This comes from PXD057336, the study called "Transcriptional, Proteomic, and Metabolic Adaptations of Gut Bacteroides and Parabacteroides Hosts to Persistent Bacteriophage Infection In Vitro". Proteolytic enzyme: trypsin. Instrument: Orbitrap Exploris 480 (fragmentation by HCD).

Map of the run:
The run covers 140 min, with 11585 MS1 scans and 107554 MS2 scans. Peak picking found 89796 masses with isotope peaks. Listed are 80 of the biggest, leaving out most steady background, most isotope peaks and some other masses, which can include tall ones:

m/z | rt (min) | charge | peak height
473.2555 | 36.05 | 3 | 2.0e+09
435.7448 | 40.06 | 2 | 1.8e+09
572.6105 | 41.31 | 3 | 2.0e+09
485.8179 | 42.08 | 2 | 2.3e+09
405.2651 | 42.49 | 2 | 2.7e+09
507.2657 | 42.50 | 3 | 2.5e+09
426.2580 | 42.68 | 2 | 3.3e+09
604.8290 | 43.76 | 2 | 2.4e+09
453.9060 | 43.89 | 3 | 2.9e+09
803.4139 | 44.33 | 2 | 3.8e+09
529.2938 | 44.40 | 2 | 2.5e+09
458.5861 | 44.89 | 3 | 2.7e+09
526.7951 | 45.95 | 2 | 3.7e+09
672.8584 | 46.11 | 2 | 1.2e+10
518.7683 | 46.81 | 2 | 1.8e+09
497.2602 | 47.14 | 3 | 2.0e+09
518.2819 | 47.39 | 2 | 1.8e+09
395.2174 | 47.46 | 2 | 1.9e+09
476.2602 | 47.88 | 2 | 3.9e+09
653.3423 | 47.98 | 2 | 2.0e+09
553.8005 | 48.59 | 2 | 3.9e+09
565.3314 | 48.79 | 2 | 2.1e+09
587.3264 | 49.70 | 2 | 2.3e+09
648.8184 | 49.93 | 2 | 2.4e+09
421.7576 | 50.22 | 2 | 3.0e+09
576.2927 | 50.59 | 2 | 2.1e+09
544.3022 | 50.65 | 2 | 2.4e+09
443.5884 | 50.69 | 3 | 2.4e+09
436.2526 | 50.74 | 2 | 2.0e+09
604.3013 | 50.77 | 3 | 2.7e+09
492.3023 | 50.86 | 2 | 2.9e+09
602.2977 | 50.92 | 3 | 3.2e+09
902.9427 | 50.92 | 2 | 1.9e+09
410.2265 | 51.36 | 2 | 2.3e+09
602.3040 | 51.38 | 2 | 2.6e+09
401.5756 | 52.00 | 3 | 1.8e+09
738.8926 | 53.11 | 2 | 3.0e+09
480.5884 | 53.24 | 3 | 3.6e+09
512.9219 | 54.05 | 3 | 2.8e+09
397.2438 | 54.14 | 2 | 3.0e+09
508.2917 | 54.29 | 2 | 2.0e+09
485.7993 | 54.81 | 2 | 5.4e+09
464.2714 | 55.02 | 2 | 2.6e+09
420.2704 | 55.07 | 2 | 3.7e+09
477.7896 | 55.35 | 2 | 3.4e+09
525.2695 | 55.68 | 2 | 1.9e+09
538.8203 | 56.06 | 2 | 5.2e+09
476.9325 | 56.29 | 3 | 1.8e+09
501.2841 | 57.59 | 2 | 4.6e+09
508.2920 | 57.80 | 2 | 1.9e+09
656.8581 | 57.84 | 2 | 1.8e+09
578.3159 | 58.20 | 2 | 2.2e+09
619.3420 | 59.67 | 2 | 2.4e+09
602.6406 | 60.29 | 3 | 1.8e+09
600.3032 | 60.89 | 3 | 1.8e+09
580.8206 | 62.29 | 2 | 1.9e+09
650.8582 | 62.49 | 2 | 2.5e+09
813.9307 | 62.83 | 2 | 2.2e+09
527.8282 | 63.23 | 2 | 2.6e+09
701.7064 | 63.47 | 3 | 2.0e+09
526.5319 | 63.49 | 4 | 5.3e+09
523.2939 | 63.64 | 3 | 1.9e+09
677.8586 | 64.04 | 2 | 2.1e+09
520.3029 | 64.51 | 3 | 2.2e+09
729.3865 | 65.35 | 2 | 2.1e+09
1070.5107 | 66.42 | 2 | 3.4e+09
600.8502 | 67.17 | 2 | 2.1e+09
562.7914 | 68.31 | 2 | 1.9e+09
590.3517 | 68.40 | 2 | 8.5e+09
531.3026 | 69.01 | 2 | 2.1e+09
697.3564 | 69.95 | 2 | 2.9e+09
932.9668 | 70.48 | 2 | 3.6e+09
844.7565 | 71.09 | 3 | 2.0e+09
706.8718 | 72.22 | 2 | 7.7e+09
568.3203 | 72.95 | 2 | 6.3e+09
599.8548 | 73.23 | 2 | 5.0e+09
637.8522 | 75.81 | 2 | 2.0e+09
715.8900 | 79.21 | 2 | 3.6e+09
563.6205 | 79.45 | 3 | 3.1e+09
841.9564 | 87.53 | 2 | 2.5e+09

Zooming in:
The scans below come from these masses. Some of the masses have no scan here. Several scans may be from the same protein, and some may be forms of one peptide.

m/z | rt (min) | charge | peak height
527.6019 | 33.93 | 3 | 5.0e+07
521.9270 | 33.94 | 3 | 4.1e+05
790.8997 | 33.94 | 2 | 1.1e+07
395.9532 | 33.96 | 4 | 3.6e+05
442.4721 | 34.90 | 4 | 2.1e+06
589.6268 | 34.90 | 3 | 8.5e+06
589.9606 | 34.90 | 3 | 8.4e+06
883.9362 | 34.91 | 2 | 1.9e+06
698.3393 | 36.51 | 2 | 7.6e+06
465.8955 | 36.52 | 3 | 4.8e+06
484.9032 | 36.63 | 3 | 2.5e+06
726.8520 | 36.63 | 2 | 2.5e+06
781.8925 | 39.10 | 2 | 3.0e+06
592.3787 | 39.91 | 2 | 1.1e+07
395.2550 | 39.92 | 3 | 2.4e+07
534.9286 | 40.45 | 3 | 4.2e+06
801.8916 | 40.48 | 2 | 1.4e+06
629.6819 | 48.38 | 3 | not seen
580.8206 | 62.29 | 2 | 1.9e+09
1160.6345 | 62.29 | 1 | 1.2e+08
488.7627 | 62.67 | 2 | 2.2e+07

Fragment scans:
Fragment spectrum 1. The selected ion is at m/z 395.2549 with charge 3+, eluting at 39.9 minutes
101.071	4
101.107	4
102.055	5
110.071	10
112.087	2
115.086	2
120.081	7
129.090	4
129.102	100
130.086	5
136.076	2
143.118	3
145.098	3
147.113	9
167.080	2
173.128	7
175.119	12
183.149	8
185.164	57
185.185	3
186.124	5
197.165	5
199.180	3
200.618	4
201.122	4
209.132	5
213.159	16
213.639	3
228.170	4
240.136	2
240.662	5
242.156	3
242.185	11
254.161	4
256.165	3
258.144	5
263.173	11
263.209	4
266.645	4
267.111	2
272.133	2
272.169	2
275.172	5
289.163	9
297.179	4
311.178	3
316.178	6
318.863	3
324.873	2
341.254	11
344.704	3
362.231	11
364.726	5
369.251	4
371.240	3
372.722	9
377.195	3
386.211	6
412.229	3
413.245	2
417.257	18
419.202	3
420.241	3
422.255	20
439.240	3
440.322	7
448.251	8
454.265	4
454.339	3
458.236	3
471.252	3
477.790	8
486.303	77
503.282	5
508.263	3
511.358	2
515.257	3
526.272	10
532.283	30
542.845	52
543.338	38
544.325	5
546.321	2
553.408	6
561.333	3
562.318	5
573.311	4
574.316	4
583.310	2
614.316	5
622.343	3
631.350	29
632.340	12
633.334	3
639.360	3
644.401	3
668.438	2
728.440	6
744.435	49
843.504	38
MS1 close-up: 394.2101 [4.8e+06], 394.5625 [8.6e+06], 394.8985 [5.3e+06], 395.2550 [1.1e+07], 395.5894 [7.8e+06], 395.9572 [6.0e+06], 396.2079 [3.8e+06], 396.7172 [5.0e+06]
Peptide: VLKVLVDKNR [0.99]
From: a variant or close relative of Large ribosomal subunit protein uL24 (rplX, Q8A487, Bacteroides thetaiotaomicron)
Assigned peaks: [(175.119, "y1+"), (289.163, "y2+"), (417.257, "y3+"), (209.132, "y3++"), (532.283, "y4+"), (266.645, "y4++"), (631.350, "y5+"), (316.178, "y5++"), (744.435, "y6+"), (372.722, "y6++"), (843.504, "y7+"), (422.255, "y7++"), (486.303, "y8++"), (542.845, "y9++"), (362.231, "y9+++"), (213.159, "b2+"), (341.254, "b3+"), (440.322, "b4+"), (553.408, "b5+"), (272.133, "y2-NH3+"), (200.618, "y3-NH3++"), (515.257, "y4-NH3+"), (477.790, "y8-NH3++"), (185.164, "a2+"), (228.170, "internal KV"), (242.185, "internal LK"), (454.339, "internal LKVL"), (101.107, "imm. K"), (112.087, "imm. R-NH3")]

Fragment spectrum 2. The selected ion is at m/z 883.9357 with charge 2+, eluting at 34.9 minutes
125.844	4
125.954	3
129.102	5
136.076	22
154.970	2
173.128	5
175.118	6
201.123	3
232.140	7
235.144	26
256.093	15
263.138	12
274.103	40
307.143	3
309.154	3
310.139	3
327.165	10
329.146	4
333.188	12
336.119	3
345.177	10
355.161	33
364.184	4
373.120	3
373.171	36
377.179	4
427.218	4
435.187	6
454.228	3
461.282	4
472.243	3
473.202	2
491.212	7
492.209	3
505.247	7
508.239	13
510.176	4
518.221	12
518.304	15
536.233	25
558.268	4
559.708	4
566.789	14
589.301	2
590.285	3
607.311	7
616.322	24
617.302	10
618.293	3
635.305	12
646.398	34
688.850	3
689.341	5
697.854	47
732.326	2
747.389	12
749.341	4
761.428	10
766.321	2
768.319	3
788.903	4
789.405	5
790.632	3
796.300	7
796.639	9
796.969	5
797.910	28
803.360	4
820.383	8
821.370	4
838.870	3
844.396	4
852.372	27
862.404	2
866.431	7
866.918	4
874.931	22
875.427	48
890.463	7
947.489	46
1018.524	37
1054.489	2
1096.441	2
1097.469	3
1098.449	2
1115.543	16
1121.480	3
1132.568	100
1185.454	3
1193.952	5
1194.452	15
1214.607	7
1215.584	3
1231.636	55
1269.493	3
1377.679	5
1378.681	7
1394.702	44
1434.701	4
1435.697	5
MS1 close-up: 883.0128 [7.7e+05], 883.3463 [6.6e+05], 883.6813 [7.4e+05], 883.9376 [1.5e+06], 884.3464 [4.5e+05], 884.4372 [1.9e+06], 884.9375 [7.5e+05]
Peptide: GDTVYVNAGEDKGKTGR [0.99]
From: Large ribosomal subunit protein uL24 (rplX, Q8A487, Bacteroides thetaiotaomicron)
Assigned peaks: [(175.118, "y1+"), (232.140, "y2+"), (333.188, "y3+"), (461.282, "y4+"), (518.304, "y5+"), (646.398, "y6+"), (761.428, "y7+"), (890.463, "y8+"), (947.489, "y9+"), (1018.524, "y10+"), (1132.568, "y11+"), (566.789, "y11++"), (1231.636, "y12+"), (616.322, "y12++"), (1394.702, "y13+"), (697.854, "y13++"), (747.389, "y14++"), (797.910, "y15++"), (274.103, "b3+"), (373.171, "b4+"), (536.233, "b5+"), (635.305, "b6+"), (749.341, "b7+"), (820.383, "b8+"), (1121.480, "b11+"), (1115.543, "y11-NH3+"), (558.268, "y11-NH3++"), (1214.607, "y12-NH3+"), (607.311, "y12-H2O++"), (1377.679, "y13-NH3+"), (688.850, "y13-H2O++"), (689.341, "y13-NH3++"), (788.903, "y15-H2O++"), (789.405, "y15-NH3++"), (256.093, "b3-H2O+"), (355.161, "b4-H2O+"), (518.221, "b5-H2O+"), (732.326, "b7-NH3+"), (803.360, "b8-NH3+"), (345.177, "a4+"), (508.239, "a5+"), (874.931, "precursor-H2O++"), (875.427, "precursor-NH3++"), (173.128, "internal TV-CO"), (201.123, "internal TV"), (235.144, "internal VY-CO"), (263.138, "internal VY"), (364.184, "internal TVY"), (377.179, "internal YVN"), (136.076, "imm. Y"), (1378.681, "y13-NH3+ isotope")]

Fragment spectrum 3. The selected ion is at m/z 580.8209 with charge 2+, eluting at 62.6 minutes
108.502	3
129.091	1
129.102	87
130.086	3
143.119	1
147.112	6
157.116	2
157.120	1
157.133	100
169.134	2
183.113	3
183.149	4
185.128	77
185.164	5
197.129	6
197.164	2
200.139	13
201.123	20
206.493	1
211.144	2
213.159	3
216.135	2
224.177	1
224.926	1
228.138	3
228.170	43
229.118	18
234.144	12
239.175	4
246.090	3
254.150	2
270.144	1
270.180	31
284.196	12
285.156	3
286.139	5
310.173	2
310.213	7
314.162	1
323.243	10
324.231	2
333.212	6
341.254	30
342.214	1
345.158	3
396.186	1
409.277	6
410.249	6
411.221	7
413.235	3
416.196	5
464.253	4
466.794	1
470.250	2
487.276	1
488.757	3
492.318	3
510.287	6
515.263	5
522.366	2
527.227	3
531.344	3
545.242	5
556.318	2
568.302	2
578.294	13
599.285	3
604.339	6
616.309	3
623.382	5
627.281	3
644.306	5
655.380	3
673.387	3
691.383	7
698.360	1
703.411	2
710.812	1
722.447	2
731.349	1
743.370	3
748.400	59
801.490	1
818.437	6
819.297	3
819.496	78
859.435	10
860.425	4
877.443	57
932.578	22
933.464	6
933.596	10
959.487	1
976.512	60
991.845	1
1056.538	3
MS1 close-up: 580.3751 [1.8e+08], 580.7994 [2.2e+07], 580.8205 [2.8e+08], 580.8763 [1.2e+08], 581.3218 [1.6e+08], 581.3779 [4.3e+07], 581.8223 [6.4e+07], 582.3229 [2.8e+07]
Peptide: AIVEGINMVSK [0.99]
From: Large ribosomal subunit protein uL24 (rplX, Q8A487, Bacteroides thetaiotaomicron)
Assigned peaks: [(147.112, "y1+"), (234.144, "y2+"), (333.212, "y3+"), (464.253, "y4+"), (578.294, "y5+"), (691.383, "y6+"), (748.400, "y7+"), (877.443, "y8+"), (976.512, "y9+"), (488.757, "y9++"), (185.128, "b2+"), (284.196, "b3+"), (413.235, "b4+"), (129.102, "y1-H2O+"), (130.086, "y1-NH3+"), (216.135, "y2-H2O+"), (859.435, "y8-H2O+"), (959.487, "y9-NH3+"), (157.133, "a2+"), (185.164, "internal IV-CO"), (201.123, "internal VE-CO"), (213.159, "internal IV"), (229.118, "internal VE"), (246.090, "internal NM"), (285.156, "internal GIN"), (286.139, "internal VEG"), (345.158, "internal NMV"), (416.196, "internal GINM")]
Likely co-fragmented peptide: VKIPVIVTYK, 2+, precursor 580.37. Ions: b2+ 228.170, y2+ 310.173, b3+ 341.254, y3+ 411.221, y6+ 722.447, y7+ 819.496, y8+ 932.578

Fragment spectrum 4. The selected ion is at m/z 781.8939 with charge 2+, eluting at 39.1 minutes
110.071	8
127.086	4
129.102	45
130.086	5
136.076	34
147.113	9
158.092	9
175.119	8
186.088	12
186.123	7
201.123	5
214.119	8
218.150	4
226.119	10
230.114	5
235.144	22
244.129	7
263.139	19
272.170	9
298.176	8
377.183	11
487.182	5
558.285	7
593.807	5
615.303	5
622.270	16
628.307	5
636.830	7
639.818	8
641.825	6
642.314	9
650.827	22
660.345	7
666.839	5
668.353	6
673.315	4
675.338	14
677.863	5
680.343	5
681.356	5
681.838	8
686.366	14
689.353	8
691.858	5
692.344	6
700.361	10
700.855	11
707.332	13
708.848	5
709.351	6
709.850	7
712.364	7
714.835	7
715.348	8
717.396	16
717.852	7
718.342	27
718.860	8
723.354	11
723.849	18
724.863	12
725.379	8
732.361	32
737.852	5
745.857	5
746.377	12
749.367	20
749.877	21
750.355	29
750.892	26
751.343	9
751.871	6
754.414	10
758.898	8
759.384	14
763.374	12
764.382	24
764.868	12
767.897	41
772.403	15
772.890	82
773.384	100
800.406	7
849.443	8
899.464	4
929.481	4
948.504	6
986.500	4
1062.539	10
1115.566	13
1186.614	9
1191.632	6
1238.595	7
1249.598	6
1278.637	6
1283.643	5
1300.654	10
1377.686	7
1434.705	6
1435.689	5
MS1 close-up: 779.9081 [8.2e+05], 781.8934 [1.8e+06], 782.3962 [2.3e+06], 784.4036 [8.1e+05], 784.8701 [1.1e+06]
Peptide: KGDTVYVNAGED(-h2o)KGK [0.35]; or KGDTVYVNAGE(-h2o)DKGK [0.20]
Positional isomers that this scan does not fully resolve.
From: Large ribosomal subunit protein uL24 (rplX, Q8A487, Bacteroides thetaiotaomicron), if the peptide is right
Assigned peaks under the best match: [(147.113, "y1+"), (558.285, "y5+"), (615.303, "y6+"), (800.406, "y8+"), (899.464, "y9+"), (1062.539, "y10+"), (1377.686, "y13+"), (689.353, "y13++"), (1434.705, "y14+"), (717.852, "y14++"), (186.123, "b2+"), (948.504, "b9+"), (680.343, "b13++"), (708.848, "b14++"), (129.102, "y1-H2O+"), (130.086, "y1-NH3+"), (668.353, "y7-H2O+"), (709.351, "y14-NH3++"), (746.377, "b7-NH3+"), (772.890, "precursor-H2O++"), (773.384, "precursor-NH3++"), (377.183, "internal YVN"), (136.076, "imm. Y"), (709.850, "y14-NH3++ isotope")]

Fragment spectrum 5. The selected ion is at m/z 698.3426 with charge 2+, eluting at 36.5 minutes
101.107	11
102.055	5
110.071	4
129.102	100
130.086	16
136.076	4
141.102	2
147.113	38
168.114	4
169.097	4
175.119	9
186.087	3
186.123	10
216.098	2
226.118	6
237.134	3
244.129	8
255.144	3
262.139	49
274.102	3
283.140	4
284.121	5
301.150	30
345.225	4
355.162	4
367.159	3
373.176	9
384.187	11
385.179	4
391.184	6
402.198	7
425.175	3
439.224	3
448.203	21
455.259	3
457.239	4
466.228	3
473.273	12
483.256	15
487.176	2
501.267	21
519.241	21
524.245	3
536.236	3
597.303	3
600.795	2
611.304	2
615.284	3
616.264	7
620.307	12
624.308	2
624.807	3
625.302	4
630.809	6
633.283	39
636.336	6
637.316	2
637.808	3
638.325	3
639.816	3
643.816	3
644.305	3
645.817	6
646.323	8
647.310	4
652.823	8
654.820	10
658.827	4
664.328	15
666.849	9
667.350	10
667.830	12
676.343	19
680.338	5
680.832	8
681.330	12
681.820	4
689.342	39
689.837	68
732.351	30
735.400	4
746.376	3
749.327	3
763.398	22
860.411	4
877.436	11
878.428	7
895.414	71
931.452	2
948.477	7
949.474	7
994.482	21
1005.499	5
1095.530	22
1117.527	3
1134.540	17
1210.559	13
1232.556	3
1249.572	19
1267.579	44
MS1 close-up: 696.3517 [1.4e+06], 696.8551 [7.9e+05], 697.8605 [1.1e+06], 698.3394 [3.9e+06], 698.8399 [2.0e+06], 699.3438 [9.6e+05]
Peptide: KGDTVYVNAGEDK [0.99]
From: Large ribosomal subunit protein uL24 (rplX, Q8A487, Bacteroides thetaiotaomicron)
Assigned peaks: [(147.113, "y1+"), (262.139, "y2+"), (391.184, "y3+"), (448.203, "y4+"), (519.241, "y5+"), (633.283, "y6+"), (732.351, "y7+"), (895.414, "y8+"), (994.482, "y9+"), (1095.530, "y10+"), (1210.559, "y11+"), (1267.579, "y12+"), (186.123, "b2+"), (301.150, "b3+"), (402.198, "b4+"), (501.267, "b5+"), (664.328, "b6+"), (763.398, "b7+"), (877.436, "b8+"), (439.224, "b8++"), (948.477, "b9+"), (1005.499, "b10+"), (1134.540, "b11+"), (1249.572, "b12+"), (129.102, "y1-H2O+"), (130.086, "y1-NH3+"), (244.129, "y2-H2O+"), (168.114, "b2-H2O+"), (169.097, "b2-NH3+"), (283.140, "b3-H2O+"), (284.121, "b3-NH3+"), (384.187, "b4-H2O+"), (483.256, "b5-H2O+"), (646.323, "b6-H2O+"), (746.376, "b7-NH3+"), (860.411, "b8-NH3+"), (931.452, "b9-NH3+"), (466.228, "b9-NH3++"), (101.107, "a1+"), (473.273, "a5+"), (636.336, "a6+"), (735.400, "a7+"), (186.087, "internal NA"), (274.102, "internal GDT"), (102.055, "imm. E"), (136.076, "imm. Y"), (949.474, "b9+ isotope")]

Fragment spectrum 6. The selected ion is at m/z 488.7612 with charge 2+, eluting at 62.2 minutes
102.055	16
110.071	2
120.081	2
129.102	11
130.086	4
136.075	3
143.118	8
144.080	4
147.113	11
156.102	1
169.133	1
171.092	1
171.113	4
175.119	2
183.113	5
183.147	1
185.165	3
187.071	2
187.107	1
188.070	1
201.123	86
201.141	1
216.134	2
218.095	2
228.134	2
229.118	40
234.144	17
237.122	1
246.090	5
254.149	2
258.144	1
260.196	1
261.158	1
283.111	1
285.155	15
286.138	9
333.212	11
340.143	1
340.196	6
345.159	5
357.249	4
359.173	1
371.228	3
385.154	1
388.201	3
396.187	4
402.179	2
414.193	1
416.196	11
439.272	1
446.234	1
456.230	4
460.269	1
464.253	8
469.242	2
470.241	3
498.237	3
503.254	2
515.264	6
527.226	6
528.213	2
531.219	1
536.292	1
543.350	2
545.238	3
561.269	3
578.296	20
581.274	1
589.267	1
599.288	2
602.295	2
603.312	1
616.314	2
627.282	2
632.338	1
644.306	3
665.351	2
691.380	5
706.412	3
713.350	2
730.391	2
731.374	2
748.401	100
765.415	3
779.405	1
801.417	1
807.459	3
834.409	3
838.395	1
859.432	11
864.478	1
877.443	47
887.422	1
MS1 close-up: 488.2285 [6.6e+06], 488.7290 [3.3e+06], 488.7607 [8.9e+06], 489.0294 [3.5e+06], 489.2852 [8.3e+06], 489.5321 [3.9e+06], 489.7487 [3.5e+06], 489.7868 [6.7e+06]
Compared with scan 3, this peptide measures about 184.12 Da lighter. Recurring here: scan 3's y1+, y2+, y3+, y4+, y5+, y6+, y7+ and y8+. Shifted by that mass: scan 3's b4+ to 229.118 (b2+ here).
Peptide: VEGINMVSK [0.99]
From: Large ribosomal subunit protein uL24 (rplX, Q8A487, Bacteroides thetaiotaomicron)
Assigned peaks: [(147.113, "y1+"), (234.144, "y2+"), (333.212, "y3+"), (464.253, "y4+"), (578.296, "y5+"), (691.380, "y6+"), (748.401, "y7+"), (877.443, "y8+"), (229.118, "b2+"), (286.138, "b3+"), (644.306, "b6+"), (129.102, "y1-H2O+"), (130.086, "y1-NH3+"), (216.134, "y2-H2O+"), (561.269, "y5-NH3+"), (730.391, "y7-H2O+"), (731.374, "y7-NH3+"), (859.432, "y8-H2O+"), (627.282, "b6-NH3+"), (201.123, "a2+"), (258.144, "a3+"), (616.314, "a6+"), (143.118, "internal GI-CO"), (171.113, "internal GI"), (187.071, "internal EG"), (187.107, "internal VS"), (218.095, "internal NM-CO"), (228.134, "internal IN"), (246.090, "internal NM"), (285.155, "internal GIN"), (345.159, "internal NMV"), (359.173, "internal INM"), (416.196, "internal GINM"), (102.055, "imm. E")]

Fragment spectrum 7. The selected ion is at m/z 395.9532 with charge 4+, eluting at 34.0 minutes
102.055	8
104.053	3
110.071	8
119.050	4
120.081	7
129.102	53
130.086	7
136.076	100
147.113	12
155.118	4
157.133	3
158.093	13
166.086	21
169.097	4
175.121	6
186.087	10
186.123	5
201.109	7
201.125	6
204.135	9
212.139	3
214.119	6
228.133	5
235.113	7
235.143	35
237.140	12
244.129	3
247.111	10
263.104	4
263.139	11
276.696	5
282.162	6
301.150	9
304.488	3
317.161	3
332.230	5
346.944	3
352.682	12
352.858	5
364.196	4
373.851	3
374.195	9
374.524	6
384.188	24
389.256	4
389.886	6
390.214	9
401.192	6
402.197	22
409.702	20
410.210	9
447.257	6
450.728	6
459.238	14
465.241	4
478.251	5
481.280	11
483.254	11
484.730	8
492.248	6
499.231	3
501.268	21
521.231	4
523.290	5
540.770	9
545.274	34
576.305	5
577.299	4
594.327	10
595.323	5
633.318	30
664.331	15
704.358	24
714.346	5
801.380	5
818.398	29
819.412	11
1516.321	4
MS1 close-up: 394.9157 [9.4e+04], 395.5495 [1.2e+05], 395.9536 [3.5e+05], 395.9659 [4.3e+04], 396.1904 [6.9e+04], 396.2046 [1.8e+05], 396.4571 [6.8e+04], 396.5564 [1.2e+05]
Relative to scan 5, the neutral mass is about 185.11 Da heavier. The peaks in common include scan 5's b2+, b3+, b4+, b5+, b6+ and y1+. Shifted by that mass: that scan's y2+ to 447.257 (y4+ here), y3+ to 576.305 (y5+ here), y4+ to 633.318 (y6+ here), y5+ to 704.358 (y7+ here), y6+ to 818.398 (y8+ here).
Peptide: KGDTVYVNAGEDKGK [0.99]
From: Large ribosomal subunit protein uL24 (rplX, Q8A487, Bacteroides thetaiotaomicron)
Assigned peaks: [(147.113, "y1+"), (204.135, "y2+"), (332.230, "y3+"), (447.257, "y4+"), (576.305, "y5+"), (633.318, "y6+"), (317.161, "y6++"), (704.358, "y7+"), (352.682, "y7++"), (818.398, "y8+"), (409.702, "y8++"), (459.238, "y9++"), (540.770, "y10++"), (186.123, "b2+"), (301.150, "b3+"), (402.197, "b4+"), (501.268, "b5+"), (664.331, "b6+"), (129.102, "y1-H2O+"), (130.086, "y1-NH3+"), (801.380, "y8-NH3+"), (401.192, "y8-NH3++"), (450.728, "y9-NH3++"), (169.097, "b2-NH3+"), (384.188, "b4-H2O+"), (483.254, "b5-H2O+"), (158.093, "internal NA-CO"), (186.087, "internal NA"), (201.125, "internal TV"), (214.119, "internal VN"), (235.143, "internal VY-CO"), (244.129, "internal DK"), (263.139, "internal VY"), (102.055, "imm. E"), (136.076, "imm. Y")]

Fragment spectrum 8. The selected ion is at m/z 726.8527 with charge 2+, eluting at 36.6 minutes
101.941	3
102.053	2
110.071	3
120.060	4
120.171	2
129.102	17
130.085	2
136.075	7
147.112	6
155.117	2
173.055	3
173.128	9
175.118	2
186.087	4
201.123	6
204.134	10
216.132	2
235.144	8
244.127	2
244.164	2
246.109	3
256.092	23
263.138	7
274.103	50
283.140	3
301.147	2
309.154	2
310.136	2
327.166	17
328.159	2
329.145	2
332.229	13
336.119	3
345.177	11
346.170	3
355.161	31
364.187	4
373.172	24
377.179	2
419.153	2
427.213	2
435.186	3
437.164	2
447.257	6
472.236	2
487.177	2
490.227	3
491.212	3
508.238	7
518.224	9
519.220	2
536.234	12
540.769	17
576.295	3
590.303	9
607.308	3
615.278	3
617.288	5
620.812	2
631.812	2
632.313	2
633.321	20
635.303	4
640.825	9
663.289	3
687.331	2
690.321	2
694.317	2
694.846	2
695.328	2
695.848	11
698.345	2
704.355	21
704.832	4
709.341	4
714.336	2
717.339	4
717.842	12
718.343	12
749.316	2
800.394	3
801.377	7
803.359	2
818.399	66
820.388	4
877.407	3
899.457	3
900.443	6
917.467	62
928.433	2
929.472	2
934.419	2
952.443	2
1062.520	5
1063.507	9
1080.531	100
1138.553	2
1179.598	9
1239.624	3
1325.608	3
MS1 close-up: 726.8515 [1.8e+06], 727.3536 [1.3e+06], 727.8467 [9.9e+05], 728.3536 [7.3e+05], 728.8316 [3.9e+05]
Relative to scan 7, this peptide measures about 128.09 Da lighter. Recurring here: scan 7's y2+, y3+, y4+, y5+, y6+, y7+, y8+ and y10++. Moved by the same mass: that scan's b3+ to 173.055 (b2+ here), b4+ to 274.103 (b3+ here), b5+ to 373.172 (b4+ here), b6+ to 536.234 (b5+ here).
Peptide: GDTVYVNAGEDKGK [0.99]
From: Large ribosomal subunit protein uL24 (rplX, Q8A487, Bacteroides thetaiotaomicron)
Assigned peaks: [(147.112, "y1+"), (204.134, "y2+"), (332.229, "y3+"), (447.257, "y4+"), (576.295, "y5+"), (633.321, "y6+"), (704.355, "y7+"), (818.399, "y8+"), (917.467, "y9+"), (1080.531, "y10+"), (540.769, "y10++"), (1179.598, "y11+"), (590.303, "y11++"), (640.825, "y12++"), (698.345, "y13++"), (173.055, "b2+"), (274.103, "b3+"), (373.172, "b4+"), (536.234, "b5+"), (635.303, "b6+"), (820.388, "b8+"), (877.407, "b9+"), (129.102, "y1-H2O+"), (130.085, "y1-NH3+"), (687.331, "y7-NH3+"), (800.394, "y8-H2O+"), (801.377, "y8-NH3+"), (899.457, "y9-H2O+"), (900.443, "y9-NH3+"), (1062.520, "y10-H2O+"), (1063.507, "y10-NH3+"), (632.313, "y12-NH3++"), (256.092, "b3-H2O+"), (355.161, "b4-H2O+"), (518.224, "b5-H2O+"), (617.288, "b6-H2O+"), (803.359, "b8-NH3+"), (246.109, "a3+"), (345.177, "a4+"), (508.238, "a5+"), (607.308, "a6+"), (717.842, "precursor-H2O++"), (718.343, "precursor-NH3++"), (173.128, "internal TV-CO"), (186.087, "internal NA"), (201.123, "internal TV"), (235.144, "internal VY-CO"), (244.127, "internal DK"), (263.138, "internal VY"), (364.187, "internal TVY"), (377.179, "internal YVN"), (102.053, "imm. E"), (136.075, "imm. Y")]

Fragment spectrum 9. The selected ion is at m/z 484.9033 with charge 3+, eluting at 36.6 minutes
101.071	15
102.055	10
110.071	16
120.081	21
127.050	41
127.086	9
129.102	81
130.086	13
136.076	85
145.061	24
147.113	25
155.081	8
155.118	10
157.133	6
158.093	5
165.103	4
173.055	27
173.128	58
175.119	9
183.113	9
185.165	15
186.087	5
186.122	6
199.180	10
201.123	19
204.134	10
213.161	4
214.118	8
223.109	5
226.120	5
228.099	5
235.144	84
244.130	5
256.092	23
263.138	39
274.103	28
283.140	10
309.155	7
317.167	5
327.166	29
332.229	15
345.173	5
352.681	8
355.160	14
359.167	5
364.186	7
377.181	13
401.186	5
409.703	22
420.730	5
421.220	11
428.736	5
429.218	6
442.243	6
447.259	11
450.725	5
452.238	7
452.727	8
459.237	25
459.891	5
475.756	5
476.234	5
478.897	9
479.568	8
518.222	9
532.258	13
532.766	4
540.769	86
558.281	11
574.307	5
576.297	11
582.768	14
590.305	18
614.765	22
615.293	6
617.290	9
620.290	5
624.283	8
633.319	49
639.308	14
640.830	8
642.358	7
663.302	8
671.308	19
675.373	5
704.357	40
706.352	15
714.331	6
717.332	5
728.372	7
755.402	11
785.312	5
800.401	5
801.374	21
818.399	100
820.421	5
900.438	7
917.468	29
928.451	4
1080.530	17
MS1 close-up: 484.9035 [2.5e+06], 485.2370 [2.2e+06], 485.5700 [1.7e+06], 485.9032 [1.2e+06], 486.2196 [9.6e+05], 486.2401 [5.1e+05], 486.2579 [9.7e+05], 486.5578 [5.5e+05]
Same neutral mass as scan 8, at another charge and at about the same time. Recurring here: scan 8's y6+, y7+, y8+, y9+, y10+, y10++, y11++ and y12++.
Peptide: GDTVYVNAGEDKGK [0.99]
From: Large ribosomal subunit protein uL24 (rplX, Q8A487, Bacteroides thetaiotaomicron)
Assigned peaks: [(147.113, "y1+"), (204.134, "y2+"), (332.229, "y3+"), (447.259, "y4+"), (576.297, "y5+"), (633.319, "y6+"), (704.357, "y7+"), (352.681, "y7++"), (818.399, "y8+"), (409.703, "y8++"), (917.468, "y9+"), (459.237, "y9++"), (1080.530, "y10+"), (540.769, "y10++"), (590.305, "y11++"), (640.830, "y12++"), (173.055, "b2+"), (274.103, "b3+"), (129.102, "y1-H2O+"), (130.086, "y1-NH3+"), (186.122, "y2-H2O+"), (801.374, "y8-NH3+"), (401.186, "y8-NH3++"), (900.438, "y9-NH3+"), (450.725, "y9-NH3++"), (532.258, "y10-NH3++"), (256.092, "b3-H2O+"), (355.160, "b4-H2O+"), (518.222, "b5-H2O+"), (617.290, "b6-H2O+"), (145.061, "a2+"), (478.897, "precursor-H2O+++"), (158.093, "internal NA-CO"), (173.128, "internal TV-CO"), (183.113, "internal TV-H2O"), (186.087, "internal NA"), (201.123, "internal TV"), (214.118, "internal VN"), (235.144, "internal VY-CO"), (244.130, "internal DK"), (263.138, "internal VY"), (364.186, "internal TVY"), (377.181, "internal YVN"), (102.055, "imm. E"), (136.076, "imm. Y")]

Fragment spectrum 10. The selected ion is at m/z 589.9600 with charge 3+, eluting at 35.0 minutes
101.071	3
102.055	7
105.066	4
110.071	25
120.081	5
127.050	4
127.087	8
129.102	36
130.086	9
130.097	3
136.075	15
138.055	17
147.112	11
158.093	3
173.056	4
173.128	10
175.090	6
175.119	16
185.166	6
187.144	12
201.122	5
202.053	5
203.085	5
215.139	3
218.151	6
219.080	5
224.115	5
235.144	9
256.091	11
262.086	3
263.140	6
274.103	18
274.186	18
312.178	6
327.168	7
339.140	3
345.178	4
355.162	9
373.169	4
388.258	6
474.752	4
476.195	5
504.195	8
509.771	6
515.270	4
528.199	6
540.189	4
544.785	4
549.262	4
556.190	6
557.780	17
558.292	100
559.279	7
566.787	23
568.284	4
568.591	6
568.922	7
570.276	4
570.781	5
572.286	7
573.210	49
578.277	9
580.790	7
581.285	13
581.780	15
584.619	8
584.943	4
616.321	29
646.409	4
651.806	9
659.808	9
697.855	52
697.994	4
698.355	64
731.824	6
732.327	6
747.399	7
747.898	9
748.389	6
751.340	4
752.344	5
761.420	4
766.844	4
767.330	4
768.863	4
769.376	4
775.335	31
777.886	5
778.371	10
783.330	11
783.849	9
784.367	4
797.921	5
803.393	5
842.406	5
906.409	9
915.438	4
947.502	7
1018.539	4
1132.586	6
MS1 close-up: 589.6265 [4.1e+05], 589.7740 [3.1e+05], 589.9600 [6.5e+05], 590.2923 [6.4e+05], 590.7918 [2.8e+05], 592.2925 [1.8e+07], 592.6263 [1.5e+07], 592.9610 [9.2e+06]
Peptide: GDTVYVNAGEDKGKTGR as its M+1 isotope [0.99]
From: Large ribosomal subunit protein uL24 (rplX, Q8A487, Bacteroides thetaiotaomicron)
Assigned peaks: [(175.119, "y1+"), (646.409, "y6+"), (761.420, "y7+"), (947.502, "y9+"), (1018.539, "y10+"), (509.771, "y10++"), (1132.586, "y11+"), (566.787, "y11++"), (616.321, "y12++"), (697.855, "y13++"), (747.399, "y14++"), (797.921, "y15++"), (173.056, "b2+"), (274.103, "b3+"), (373.169, "b4+"), (158.093, "y1-NH3+"), (557.780, "y11-H2O++"), (256.091, "b3-H2O+"), (355.162, "b4-H2O+"), (732.327, "b7-NH3+"), (345.178, "a4+"), (102.055, "imm. E"), (136.075, "imm. Y"), (698.355, "y13++ isotope"), (747.898, "y14++ isotope")]

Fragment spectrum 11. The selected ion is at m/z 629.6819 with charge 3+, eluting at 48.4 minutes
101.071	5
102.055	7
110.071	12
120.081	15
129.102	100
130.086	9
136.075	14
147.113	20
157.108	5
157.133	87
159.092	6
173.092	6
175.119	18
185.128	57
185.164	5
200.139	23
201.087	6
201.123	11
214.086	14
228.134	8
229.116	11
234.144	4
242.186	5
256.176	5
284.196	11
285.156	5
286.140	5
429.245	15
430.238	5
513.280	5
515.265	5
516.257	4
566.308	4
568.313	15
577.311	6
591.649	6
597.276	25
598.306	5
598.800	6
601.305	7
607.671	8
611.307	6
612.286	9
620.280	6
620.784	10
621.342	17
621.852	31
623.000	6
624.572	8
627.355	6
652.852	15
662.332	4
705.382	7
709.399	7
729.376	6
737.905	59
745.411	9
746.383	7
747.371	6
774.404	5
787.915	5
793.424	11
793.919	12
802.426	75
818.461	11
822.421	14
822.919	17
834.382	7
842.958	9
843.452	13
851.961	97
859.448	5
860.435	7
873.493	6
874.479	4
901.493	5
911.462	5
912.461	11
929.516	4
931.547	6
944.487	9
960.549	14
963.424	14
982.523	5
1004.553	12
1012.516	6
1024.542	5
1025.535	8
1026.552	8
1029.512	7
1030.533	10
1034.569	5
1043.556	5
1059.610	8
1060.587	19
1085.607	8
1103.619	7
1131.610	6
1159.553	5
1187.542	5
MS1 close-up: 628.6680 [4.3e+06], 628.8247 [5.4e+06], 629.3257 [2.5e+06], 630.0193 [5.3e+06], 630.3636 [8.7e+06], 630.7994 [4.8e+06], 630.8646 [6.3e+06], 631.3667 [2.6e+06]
Against scan 3, the neutral mass is about 726.40 Da heavier. The peaks in common include that scan's b2+, b3+ and y1+. Moved by the same mass, divided by the ion's charge: that scan's y2+ to 960.549 (y9+ here), y3+ to 1059.610 (y10+ here), y9++ to 851.961 (y16++ here).
Peptide: AIVEGINMVSKSTKPNAK [0.99]
From: Large ribosomal subunit protein uL24 (rplX, Q8A487, Bacteroides thetaiotaomicron)
Assigned peaks: [(147.113, "y1+"), (429.245, "y4+"), (960.549, "y9+"), (1059.610, "y10+"), (652.852, "y12++"), (709.399, "y13++"), (737.905, "y14++"), (802.426, "y15++"), (851.961, "y16++"), (568.313, "y16+++"), (185.128, "b2+"), (284.196, "b3+"), (129.102, "y1-H2O+"), (130.086, "y1-NH3+"), (200.139, "y2-H2O+"), (201.123, "y2-NH3+"), (793.424, "y15-H2O++"), (793.919, "y15-NH3++"), (842.958, "y16-H2O++"), (843.452, "y16-NH3++"), (157.133, "a2+"), (228.134, "internal IN"), (229.116, "internal VE"), (285.156, "internal GIN"), (286.140, "internal VEG"), (102.055, "imm. E")]

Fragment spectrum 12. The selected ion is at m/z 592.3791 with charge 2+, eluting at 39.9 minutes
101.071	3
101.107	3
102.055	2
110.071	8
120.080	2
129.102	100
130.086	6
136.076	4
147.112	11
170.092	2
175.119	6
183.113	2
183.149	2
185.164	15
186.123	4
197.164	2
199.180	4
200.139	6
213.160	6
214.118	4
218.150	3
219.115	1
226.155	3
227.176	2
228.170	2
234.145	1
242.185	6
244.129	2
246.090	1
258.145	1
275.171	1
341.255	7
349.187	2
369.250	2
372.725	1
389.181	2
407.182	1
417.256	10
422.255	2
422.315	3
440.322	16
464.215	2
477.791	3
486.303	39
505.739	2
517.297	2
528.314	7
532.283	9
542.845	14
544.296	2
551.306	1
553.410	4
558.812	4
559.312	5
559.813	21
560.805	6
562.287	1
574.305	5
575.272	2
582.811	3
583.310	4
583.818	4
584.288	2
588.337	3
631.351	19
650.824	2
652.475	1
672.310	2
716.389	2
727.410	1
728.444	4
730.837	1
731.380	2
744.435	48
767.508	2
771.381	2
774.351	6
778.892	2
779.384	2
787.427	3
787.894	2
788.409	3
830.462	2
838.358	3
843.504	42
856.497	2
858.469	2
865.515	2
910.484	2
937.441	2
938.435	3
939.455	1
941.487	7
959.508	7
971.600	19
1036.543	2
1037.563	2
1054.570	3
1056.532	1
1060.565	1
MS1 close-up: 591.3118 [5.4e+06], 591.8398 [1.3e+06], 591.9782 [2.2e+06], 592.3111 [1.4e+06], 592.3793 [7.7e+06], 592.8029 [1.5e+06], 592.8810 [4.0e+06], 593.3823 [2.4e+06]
The same neutral mass as scan 1, in a different charge state and at about the same time. Recurring here: that scan's y4+, y5+, y6+, y6++, y7+, y7++, y8++ and y9++.
Peptide: VLKVLVDKNR [0.99]
From: a variant or close relative of Large ribosomal subunit protein uL24 (rplX, Q8A487, Bacteroides thetaiotaomicron)
Assigned peaks: [(175.119, "y1+"), (417.256, "y3+"), (532.283, "y4+"), (631.351, "y5+"), (744.435, "y6+"), (372.725, "y6++"), (843.504, "y7+"), (422.255, "y7++"), (971.600, "y8+"), (486.303, "y8++"), (542.845, "y9++"), (213.160, "b2+"), (341.255, "b3+"), (440.322, "b4+"), (553.410, "b5+"), (652.475, "b6+"), (767.508, "b7+"), (727.410, "y6-NH3+"), (477.791, "y8-NH3++"), (422.315, "b4-H2O+"), (185.164, "a2+"), (228.170, "internal KV"), (242.185, "internal LK"), (244.129, "internal DK"), (101.107, "imm. K")]
Likely co-fragmented peptide: AKETFHTTAAQAGEIAK, 3+, precursor 591.98. Ions: y1+ 147.112, b2+ 200.139, y2+ 218.150, y5+ 517.297, y6+ 588.337, y7+ 716.389, y8+ 787.427, y9+ 858.469, y11+ 1060.565

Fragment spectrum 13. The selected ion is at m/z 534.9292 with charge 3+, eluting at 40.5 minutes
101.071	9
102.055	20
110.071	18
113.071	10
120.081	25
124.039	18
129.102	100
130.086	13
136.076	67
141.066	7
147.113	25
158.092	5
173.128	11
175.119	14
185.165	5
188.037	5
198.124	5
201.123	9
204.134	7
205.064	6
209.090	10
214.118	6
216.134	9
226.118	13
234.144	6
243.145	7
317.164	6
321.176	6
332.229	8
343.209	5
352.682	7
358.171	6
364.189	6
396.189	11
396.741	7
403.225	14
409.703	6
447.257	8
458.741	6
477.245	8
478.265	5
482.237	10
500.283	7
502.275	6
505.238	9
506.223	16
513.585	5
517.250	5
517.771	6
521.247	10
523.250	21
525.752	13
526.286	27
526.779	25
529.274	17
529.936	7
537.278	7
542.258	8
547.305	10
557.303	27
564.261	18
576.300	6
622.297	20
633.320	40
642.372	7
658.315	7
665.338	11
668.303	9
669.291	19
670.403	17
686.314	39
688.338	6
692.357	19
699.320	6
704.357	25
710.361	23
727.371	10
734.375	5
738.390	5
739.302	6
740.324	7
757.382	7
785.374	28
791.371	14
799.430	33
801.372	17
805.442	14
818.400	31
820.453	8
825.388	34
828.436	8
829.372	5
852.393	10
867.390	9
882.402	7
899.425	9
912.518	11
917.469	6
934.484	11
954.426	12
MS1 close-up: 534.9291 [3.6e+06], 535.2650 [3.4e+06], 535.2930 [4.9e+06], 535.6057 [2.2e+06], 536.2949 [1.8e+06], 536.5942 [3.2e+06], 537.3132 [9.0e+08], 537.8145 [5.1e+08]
Compared with scan 7, this peptide measures about 21.98 Da heavier. The peaks in common include scan 7's y4+, y5+, y6+, y6++, y7+, y7++, y8+ and y8++. Moved by the same mass: that scan's b5+ to 523.250, b6+ to 686.314.
Peptide: KGDTVYVNAGEDKGK, carrying a sodium ion in place of a proton (+21.982 Da) at an undetermined site [0.90]
From: Large ribosomal subunit protein uL24 (rplX, Q8A487, Bacteroides thetaiotaomicron)
Assigned peaks: [(147.113, "y1+"), (204.134, "y2+"), (332.229, "y3+"), (447.257, "y4+"), (576.300, "y5+"), (633.320, "y6+"), (317.164, "y6++"), (704.357, "y7+"), (352.682, "y7++"), (818.400, "y8+"), (409.703, "y8++"), (917.469, "y9+"), (523.250, "b5+"), (686.314, "b6+"), (785.374, "b7+"), (899.425, "b8+"), (129.102, "y1-H2O+"), (130.086, "y1-NH3+"), (801.372, "y8-NH3+"), (505.238, "b5-H2O+"), (506.223, "b5-NH3+"), (668.303, "b6-H2O+"), (669.291, "b6-NH3+"), (882.402, "b8-NH3+"), (658.315, "a6+"), (757.382, "a7+"), (364.189, "internal TVY"), (102.055, "imm. E"), (136.076, "imm. Y")]

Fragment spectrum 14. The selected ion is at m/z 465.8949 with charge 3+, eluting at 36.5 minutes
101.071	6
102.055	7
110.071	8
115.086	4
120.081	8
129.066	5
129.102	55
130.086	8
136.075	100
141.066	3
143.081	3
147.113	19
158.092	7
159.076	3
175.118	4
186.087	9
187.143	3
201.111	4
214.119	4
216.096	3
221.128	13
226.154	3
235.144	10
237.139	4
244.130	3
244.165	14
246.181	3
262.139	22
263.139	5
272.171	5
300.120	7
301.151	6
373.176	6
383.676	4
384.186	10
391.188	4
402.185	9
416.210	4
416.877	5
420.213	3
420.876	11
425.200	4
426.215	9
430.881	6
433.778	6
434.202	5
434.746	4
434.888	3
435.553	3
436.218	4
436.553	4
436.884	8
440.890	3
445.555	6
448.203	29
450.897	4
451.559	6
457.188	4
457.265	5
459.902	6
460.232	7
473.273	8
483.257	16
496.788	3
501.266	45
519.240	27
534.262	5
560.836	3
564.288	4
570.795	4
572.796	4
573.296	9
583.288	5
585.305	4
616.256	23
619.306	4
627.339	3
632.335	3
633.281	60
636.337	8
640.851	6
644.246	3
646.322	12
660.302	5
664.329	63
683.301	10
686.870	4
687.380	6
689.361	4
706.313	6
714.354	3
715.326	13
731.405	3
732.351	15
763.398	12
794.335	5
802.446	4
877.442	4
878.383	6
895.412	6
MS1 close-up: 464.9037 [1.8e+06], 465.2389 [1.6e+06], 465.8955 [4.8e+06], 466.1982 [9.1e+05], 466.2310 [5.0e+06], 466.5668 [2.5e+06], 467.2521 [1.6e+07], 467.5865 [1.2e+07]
The same neutral mass as scan 5, at another charge and at about the same time. Recurring here: scan 5's b8+, y1+, y2+, y4+, y5+, y6+, y7+ and y8+.
Peptide: KGDTVYVNAGEDK [0.99]
From: Large ribosomal subunit protein uL24 (rplX, Q8A487, Bacteroides thetaiotaomicron)
Assigned peaks: [(147.113, "y1+"), (262.139, "y2+"), (448.203, "y4+"), (519.240, "y5+"), (633.281, "y6+"), (732.351, "y7+"), (895.412, "y8+"), (301.151, "b3+"), (501.266, "b5+"), (664.329, "b6+"), (763.398, "b7+"), (877.442, "b8+"), (129.102, "y1-H2O+"), (130.086, "y1-NH3+"), (244.130, "y2-H2O+"), (616.256, "y6-NH3+"), (715.326, "y7-NH3+"), (878.383, "y8-NH3+"), (384.186, "b4-H2O+"), (483.257, "b5-H2O+"), (646.322, "b6-H2O+"), (473.273, "a5+"), (636.337, "a6+"), (101.071, "internal AG-CO"), (129.066, "internal AG"), (158.092, "internal NA-CO"), (186.087, "internal NA"), (214.119, "internal VN"), (235.144, "internal VY-CO"), (263.139, "internal VY"), (102.055, "imm. E"), (136.075, "imm. Y")]

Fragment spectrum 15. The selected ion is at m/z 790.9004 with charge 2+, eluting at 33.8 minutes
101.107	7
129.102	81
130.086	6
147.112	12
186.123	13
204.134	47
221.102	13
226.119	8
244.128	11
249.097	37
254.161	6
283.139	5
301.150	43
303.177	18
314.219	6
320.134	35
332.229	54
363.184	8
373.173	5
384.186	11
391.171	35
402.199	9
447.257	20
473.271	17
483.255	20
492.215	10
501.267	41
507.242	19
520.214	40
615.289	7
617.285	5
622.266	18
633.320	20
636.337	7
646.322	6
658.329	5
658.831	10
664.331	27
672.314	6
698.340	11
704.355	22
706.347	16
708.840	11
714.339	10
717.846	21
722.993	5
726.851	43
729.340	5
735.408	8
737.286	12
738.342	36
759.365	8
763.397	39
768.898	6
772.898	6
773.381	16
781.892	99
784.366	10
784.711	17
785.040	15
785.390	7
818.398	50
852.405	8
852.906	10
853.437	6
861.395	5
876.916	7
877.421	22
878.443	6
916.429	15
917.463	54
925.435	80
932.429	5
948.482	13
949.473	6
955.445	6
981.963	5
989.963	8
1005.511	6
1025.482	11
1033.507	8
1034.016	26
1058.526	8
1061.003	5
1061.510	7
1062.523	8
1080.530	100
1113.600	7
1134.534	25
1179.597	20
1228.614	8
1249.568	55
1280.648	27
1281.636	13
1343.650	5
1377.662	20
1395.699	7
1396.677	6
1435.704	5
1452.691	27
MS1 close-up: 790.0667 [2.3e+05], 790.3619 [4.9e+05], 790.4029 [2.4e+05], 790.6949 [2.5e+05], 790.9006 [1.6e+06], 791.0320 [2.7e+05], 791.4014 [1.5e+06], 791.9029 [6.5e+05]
Same neutral mass as scan 7, at another charge and at about the same time. The peaks in common include that scan's b6+, y1+, y2+, y3+, y4+, y6+, y7+ and y8+.
Peptide: KGDTVYVNAGEDKGK [0.99]
From: Large ribosomal subunit protein uL24 (rplX, Q8A487, Bacteroides thetaiotaomicron)
Assigned peaks: [(147.112, "y1+"), (204.134, "y2+"), (332.229, "y3+"), (447.257, "y4+"), (633.320, "y6+"), (704.355, "y7+"), (818.398, "y8+"), (917.463, "y9+"), (1080.530, "y10+"), (1179.597, "y11+"), (1280.648, "y12+"), (698.340, "y13++"), (1452.691, "y14+"), (726.851, "y14++"), (186.123, "b2+"), (301.150, "b3+"), (402.199, "b4+"), (501.267, "b5+"), (664.331, "b6+"), (763.397, "b7+"), (948.482, "b9+"), (1134.534, "b11+"), (1249.568, "b12+"), (1377.662, "b13+"), (717.846, "b14++"), (129.102, "y1-H2O+"), (130.086, "y1-NH3+"), (314.219, "y3-H2O+"), (1062.523, "y10-H2O+"), (283.139, "b3-H2O+"), (384.186, "b4-H2O+"), (483.255, "b5-H2O+"), (646.322, "b6-H2O+"), (708.840, "b14-H2O++"), (101.107, "a1+"), (473.271, "a5+"), (636.337, "a6+"), (735.408, "a7+"), (781.892, "precursor-H2O++"), (244.128, "internal DK"), (373.173, "internal EDK")]

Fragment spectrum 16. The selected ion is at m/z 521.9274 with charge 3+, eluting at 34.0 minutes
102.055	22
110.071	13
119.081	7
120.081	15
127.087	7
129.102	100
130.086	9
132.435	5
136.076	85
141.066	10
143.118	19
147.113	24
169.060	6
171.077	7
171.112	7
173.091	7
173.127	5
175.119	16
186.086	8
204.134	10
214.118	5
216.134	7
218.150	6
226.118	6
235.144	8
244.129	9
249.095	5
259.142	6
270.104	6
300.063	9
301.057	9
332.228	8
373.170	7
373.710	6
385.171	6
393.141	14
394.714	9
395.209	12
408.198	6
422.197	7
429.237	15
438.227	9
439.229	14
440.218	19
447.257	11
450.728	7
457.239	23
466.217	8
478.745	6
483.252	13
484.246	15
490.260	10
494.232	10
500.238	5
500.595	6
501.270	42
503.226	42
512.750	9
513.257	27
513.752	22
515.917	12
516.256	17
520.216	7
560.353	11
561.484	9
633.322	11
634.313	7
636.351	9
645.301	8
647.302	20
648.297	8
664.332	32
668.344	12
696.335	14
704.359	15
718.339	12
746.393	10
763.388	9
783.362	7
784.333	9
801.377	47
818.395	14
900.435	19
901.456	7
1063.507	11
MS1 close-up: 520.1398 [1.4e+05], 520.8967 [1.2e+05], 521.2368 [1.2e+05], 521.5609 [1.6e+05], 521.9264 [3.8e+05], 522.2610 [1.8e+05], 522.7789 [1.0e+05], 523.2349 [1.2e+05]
Compared with scan 7, the neutral mass is about 17.02 Da lighter. The peaks in common include that scan's b5+, b6+, y1+, y2+, y3+, y4+, y6+ and y7+. Shifted by that mass, divided by the ion's charge: scan 7's y8+ to 801.377, y9++ to 450.728.
Peptide: KGDTVYVN(-nh3)AGEDKGK [0.75]
From: Large ribosomal subunit protein uL24 (rplX, Q8A487, Bacteroides thetaiotaomicron), if the peptide is right
Assigned peaks: [(147.113, "y1+"), (204.134, "y2+"), (332.228, "y3+"), (447.257, "y4+"), (633.322, "y6+"), (704.359, "y7+"), (801.377, "y8+"), (900.435, "y9+"), (450.728, "y9++"), (1063.507, "y10+"), (718.339, "y14++"), (501.270, "b5+"), (664.332, "b6+"), (763.388, "b7+"), (129.102, "y1-H2O+"), (130.086, "y1-NH3+"), (783.362, "y8-H2O+"), (385.171, "b4-NH3+"), (483.252, "b5-H2O+"), (484.246, "b5-NH3+"), (647.302, "b6-NH3+"), (422.197, "b8-NH3++"), (515.917, "precursor-H2O+++"), (516.256, "precursor-NH3+++"), (373.170, "internal EDK"), (102.055, "imm. E"), (136.076, "imm. Y")]

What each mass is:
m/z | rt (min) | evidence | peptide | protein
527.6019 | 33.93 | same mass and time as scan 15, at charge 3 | KGDTVYVNAGEDKGK | rplX
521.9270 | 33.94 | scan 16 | KGDTVYVN(-nh3)AGEDKGK (uncertain) | rplX, if the peptide is right
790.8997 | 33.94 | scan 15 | KGDTVYVNAGEDKGK | rplX
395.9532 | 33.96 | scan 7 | KGDTVYVNAGEDKGK | rplX
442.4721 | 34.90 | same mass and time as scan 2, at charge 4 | GDTVYVNAGEDKGKTGR | rplX
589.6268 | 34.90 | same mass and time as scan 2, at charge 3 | GDTVYVNAGEDKGKTGR | rplX
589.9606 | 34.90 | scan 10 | GDTVYVNAGEDKGKTGR as its M+1 isotope | rplX
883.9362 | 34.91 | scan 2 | GDTVYVNAGEDKGKTGR | rplX
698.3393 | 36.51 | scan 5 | KGDTVYVNAGEDK | rplX
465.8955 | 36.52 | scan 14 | KGDTVYVNAGEDK | rplX
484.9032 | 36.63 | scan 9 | GDTVYVNAGEDKGK | rplX
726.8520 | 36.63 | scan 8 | GDTVYVNAGEDKGK | rplX
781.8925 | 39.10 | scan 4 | KGDTVYVNAGED(-h2o)KGK (only a guess) | rplX, if the peptide is right
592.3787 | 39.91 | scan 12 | VLKVLVDKNR | a variant or close relative of rplX
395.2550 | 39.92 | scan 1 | VLKVLVDKNR | a variant or close relative of rplX
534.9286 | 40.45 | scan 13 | KGDTVYVNAGEDKGK plus a sodium ion in place of a proton (+21.982 Da), site not determined | rplX
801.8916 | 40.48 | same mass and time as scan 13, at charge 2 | KGDTVYVNAGEDKGK plus a sodium ion in place of a proton (+21.982 Da), site not determined | rplX
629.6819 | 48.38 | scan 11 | AIVEGINMVSKSTKPNAK | rplX
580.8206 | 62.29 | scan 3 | AIVEGINMVSK | rplX
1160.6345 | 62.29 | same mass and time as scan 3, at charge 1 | AIVEGINMVSK | rplX
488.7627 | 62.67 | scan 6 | VEGINMVSK | rplX

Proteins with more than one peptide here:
- Scans 1, 2, 3, 5, 6, 7, 8, 9, 10, 11, 12, 13, 14 and 15: 8 peptides of Large ribosomal subunit protein uL24 (rplX, Q8A487, Bacteroides thetaiotaomicron) or of its close relatives. Scans 4 and 16 may belong here too.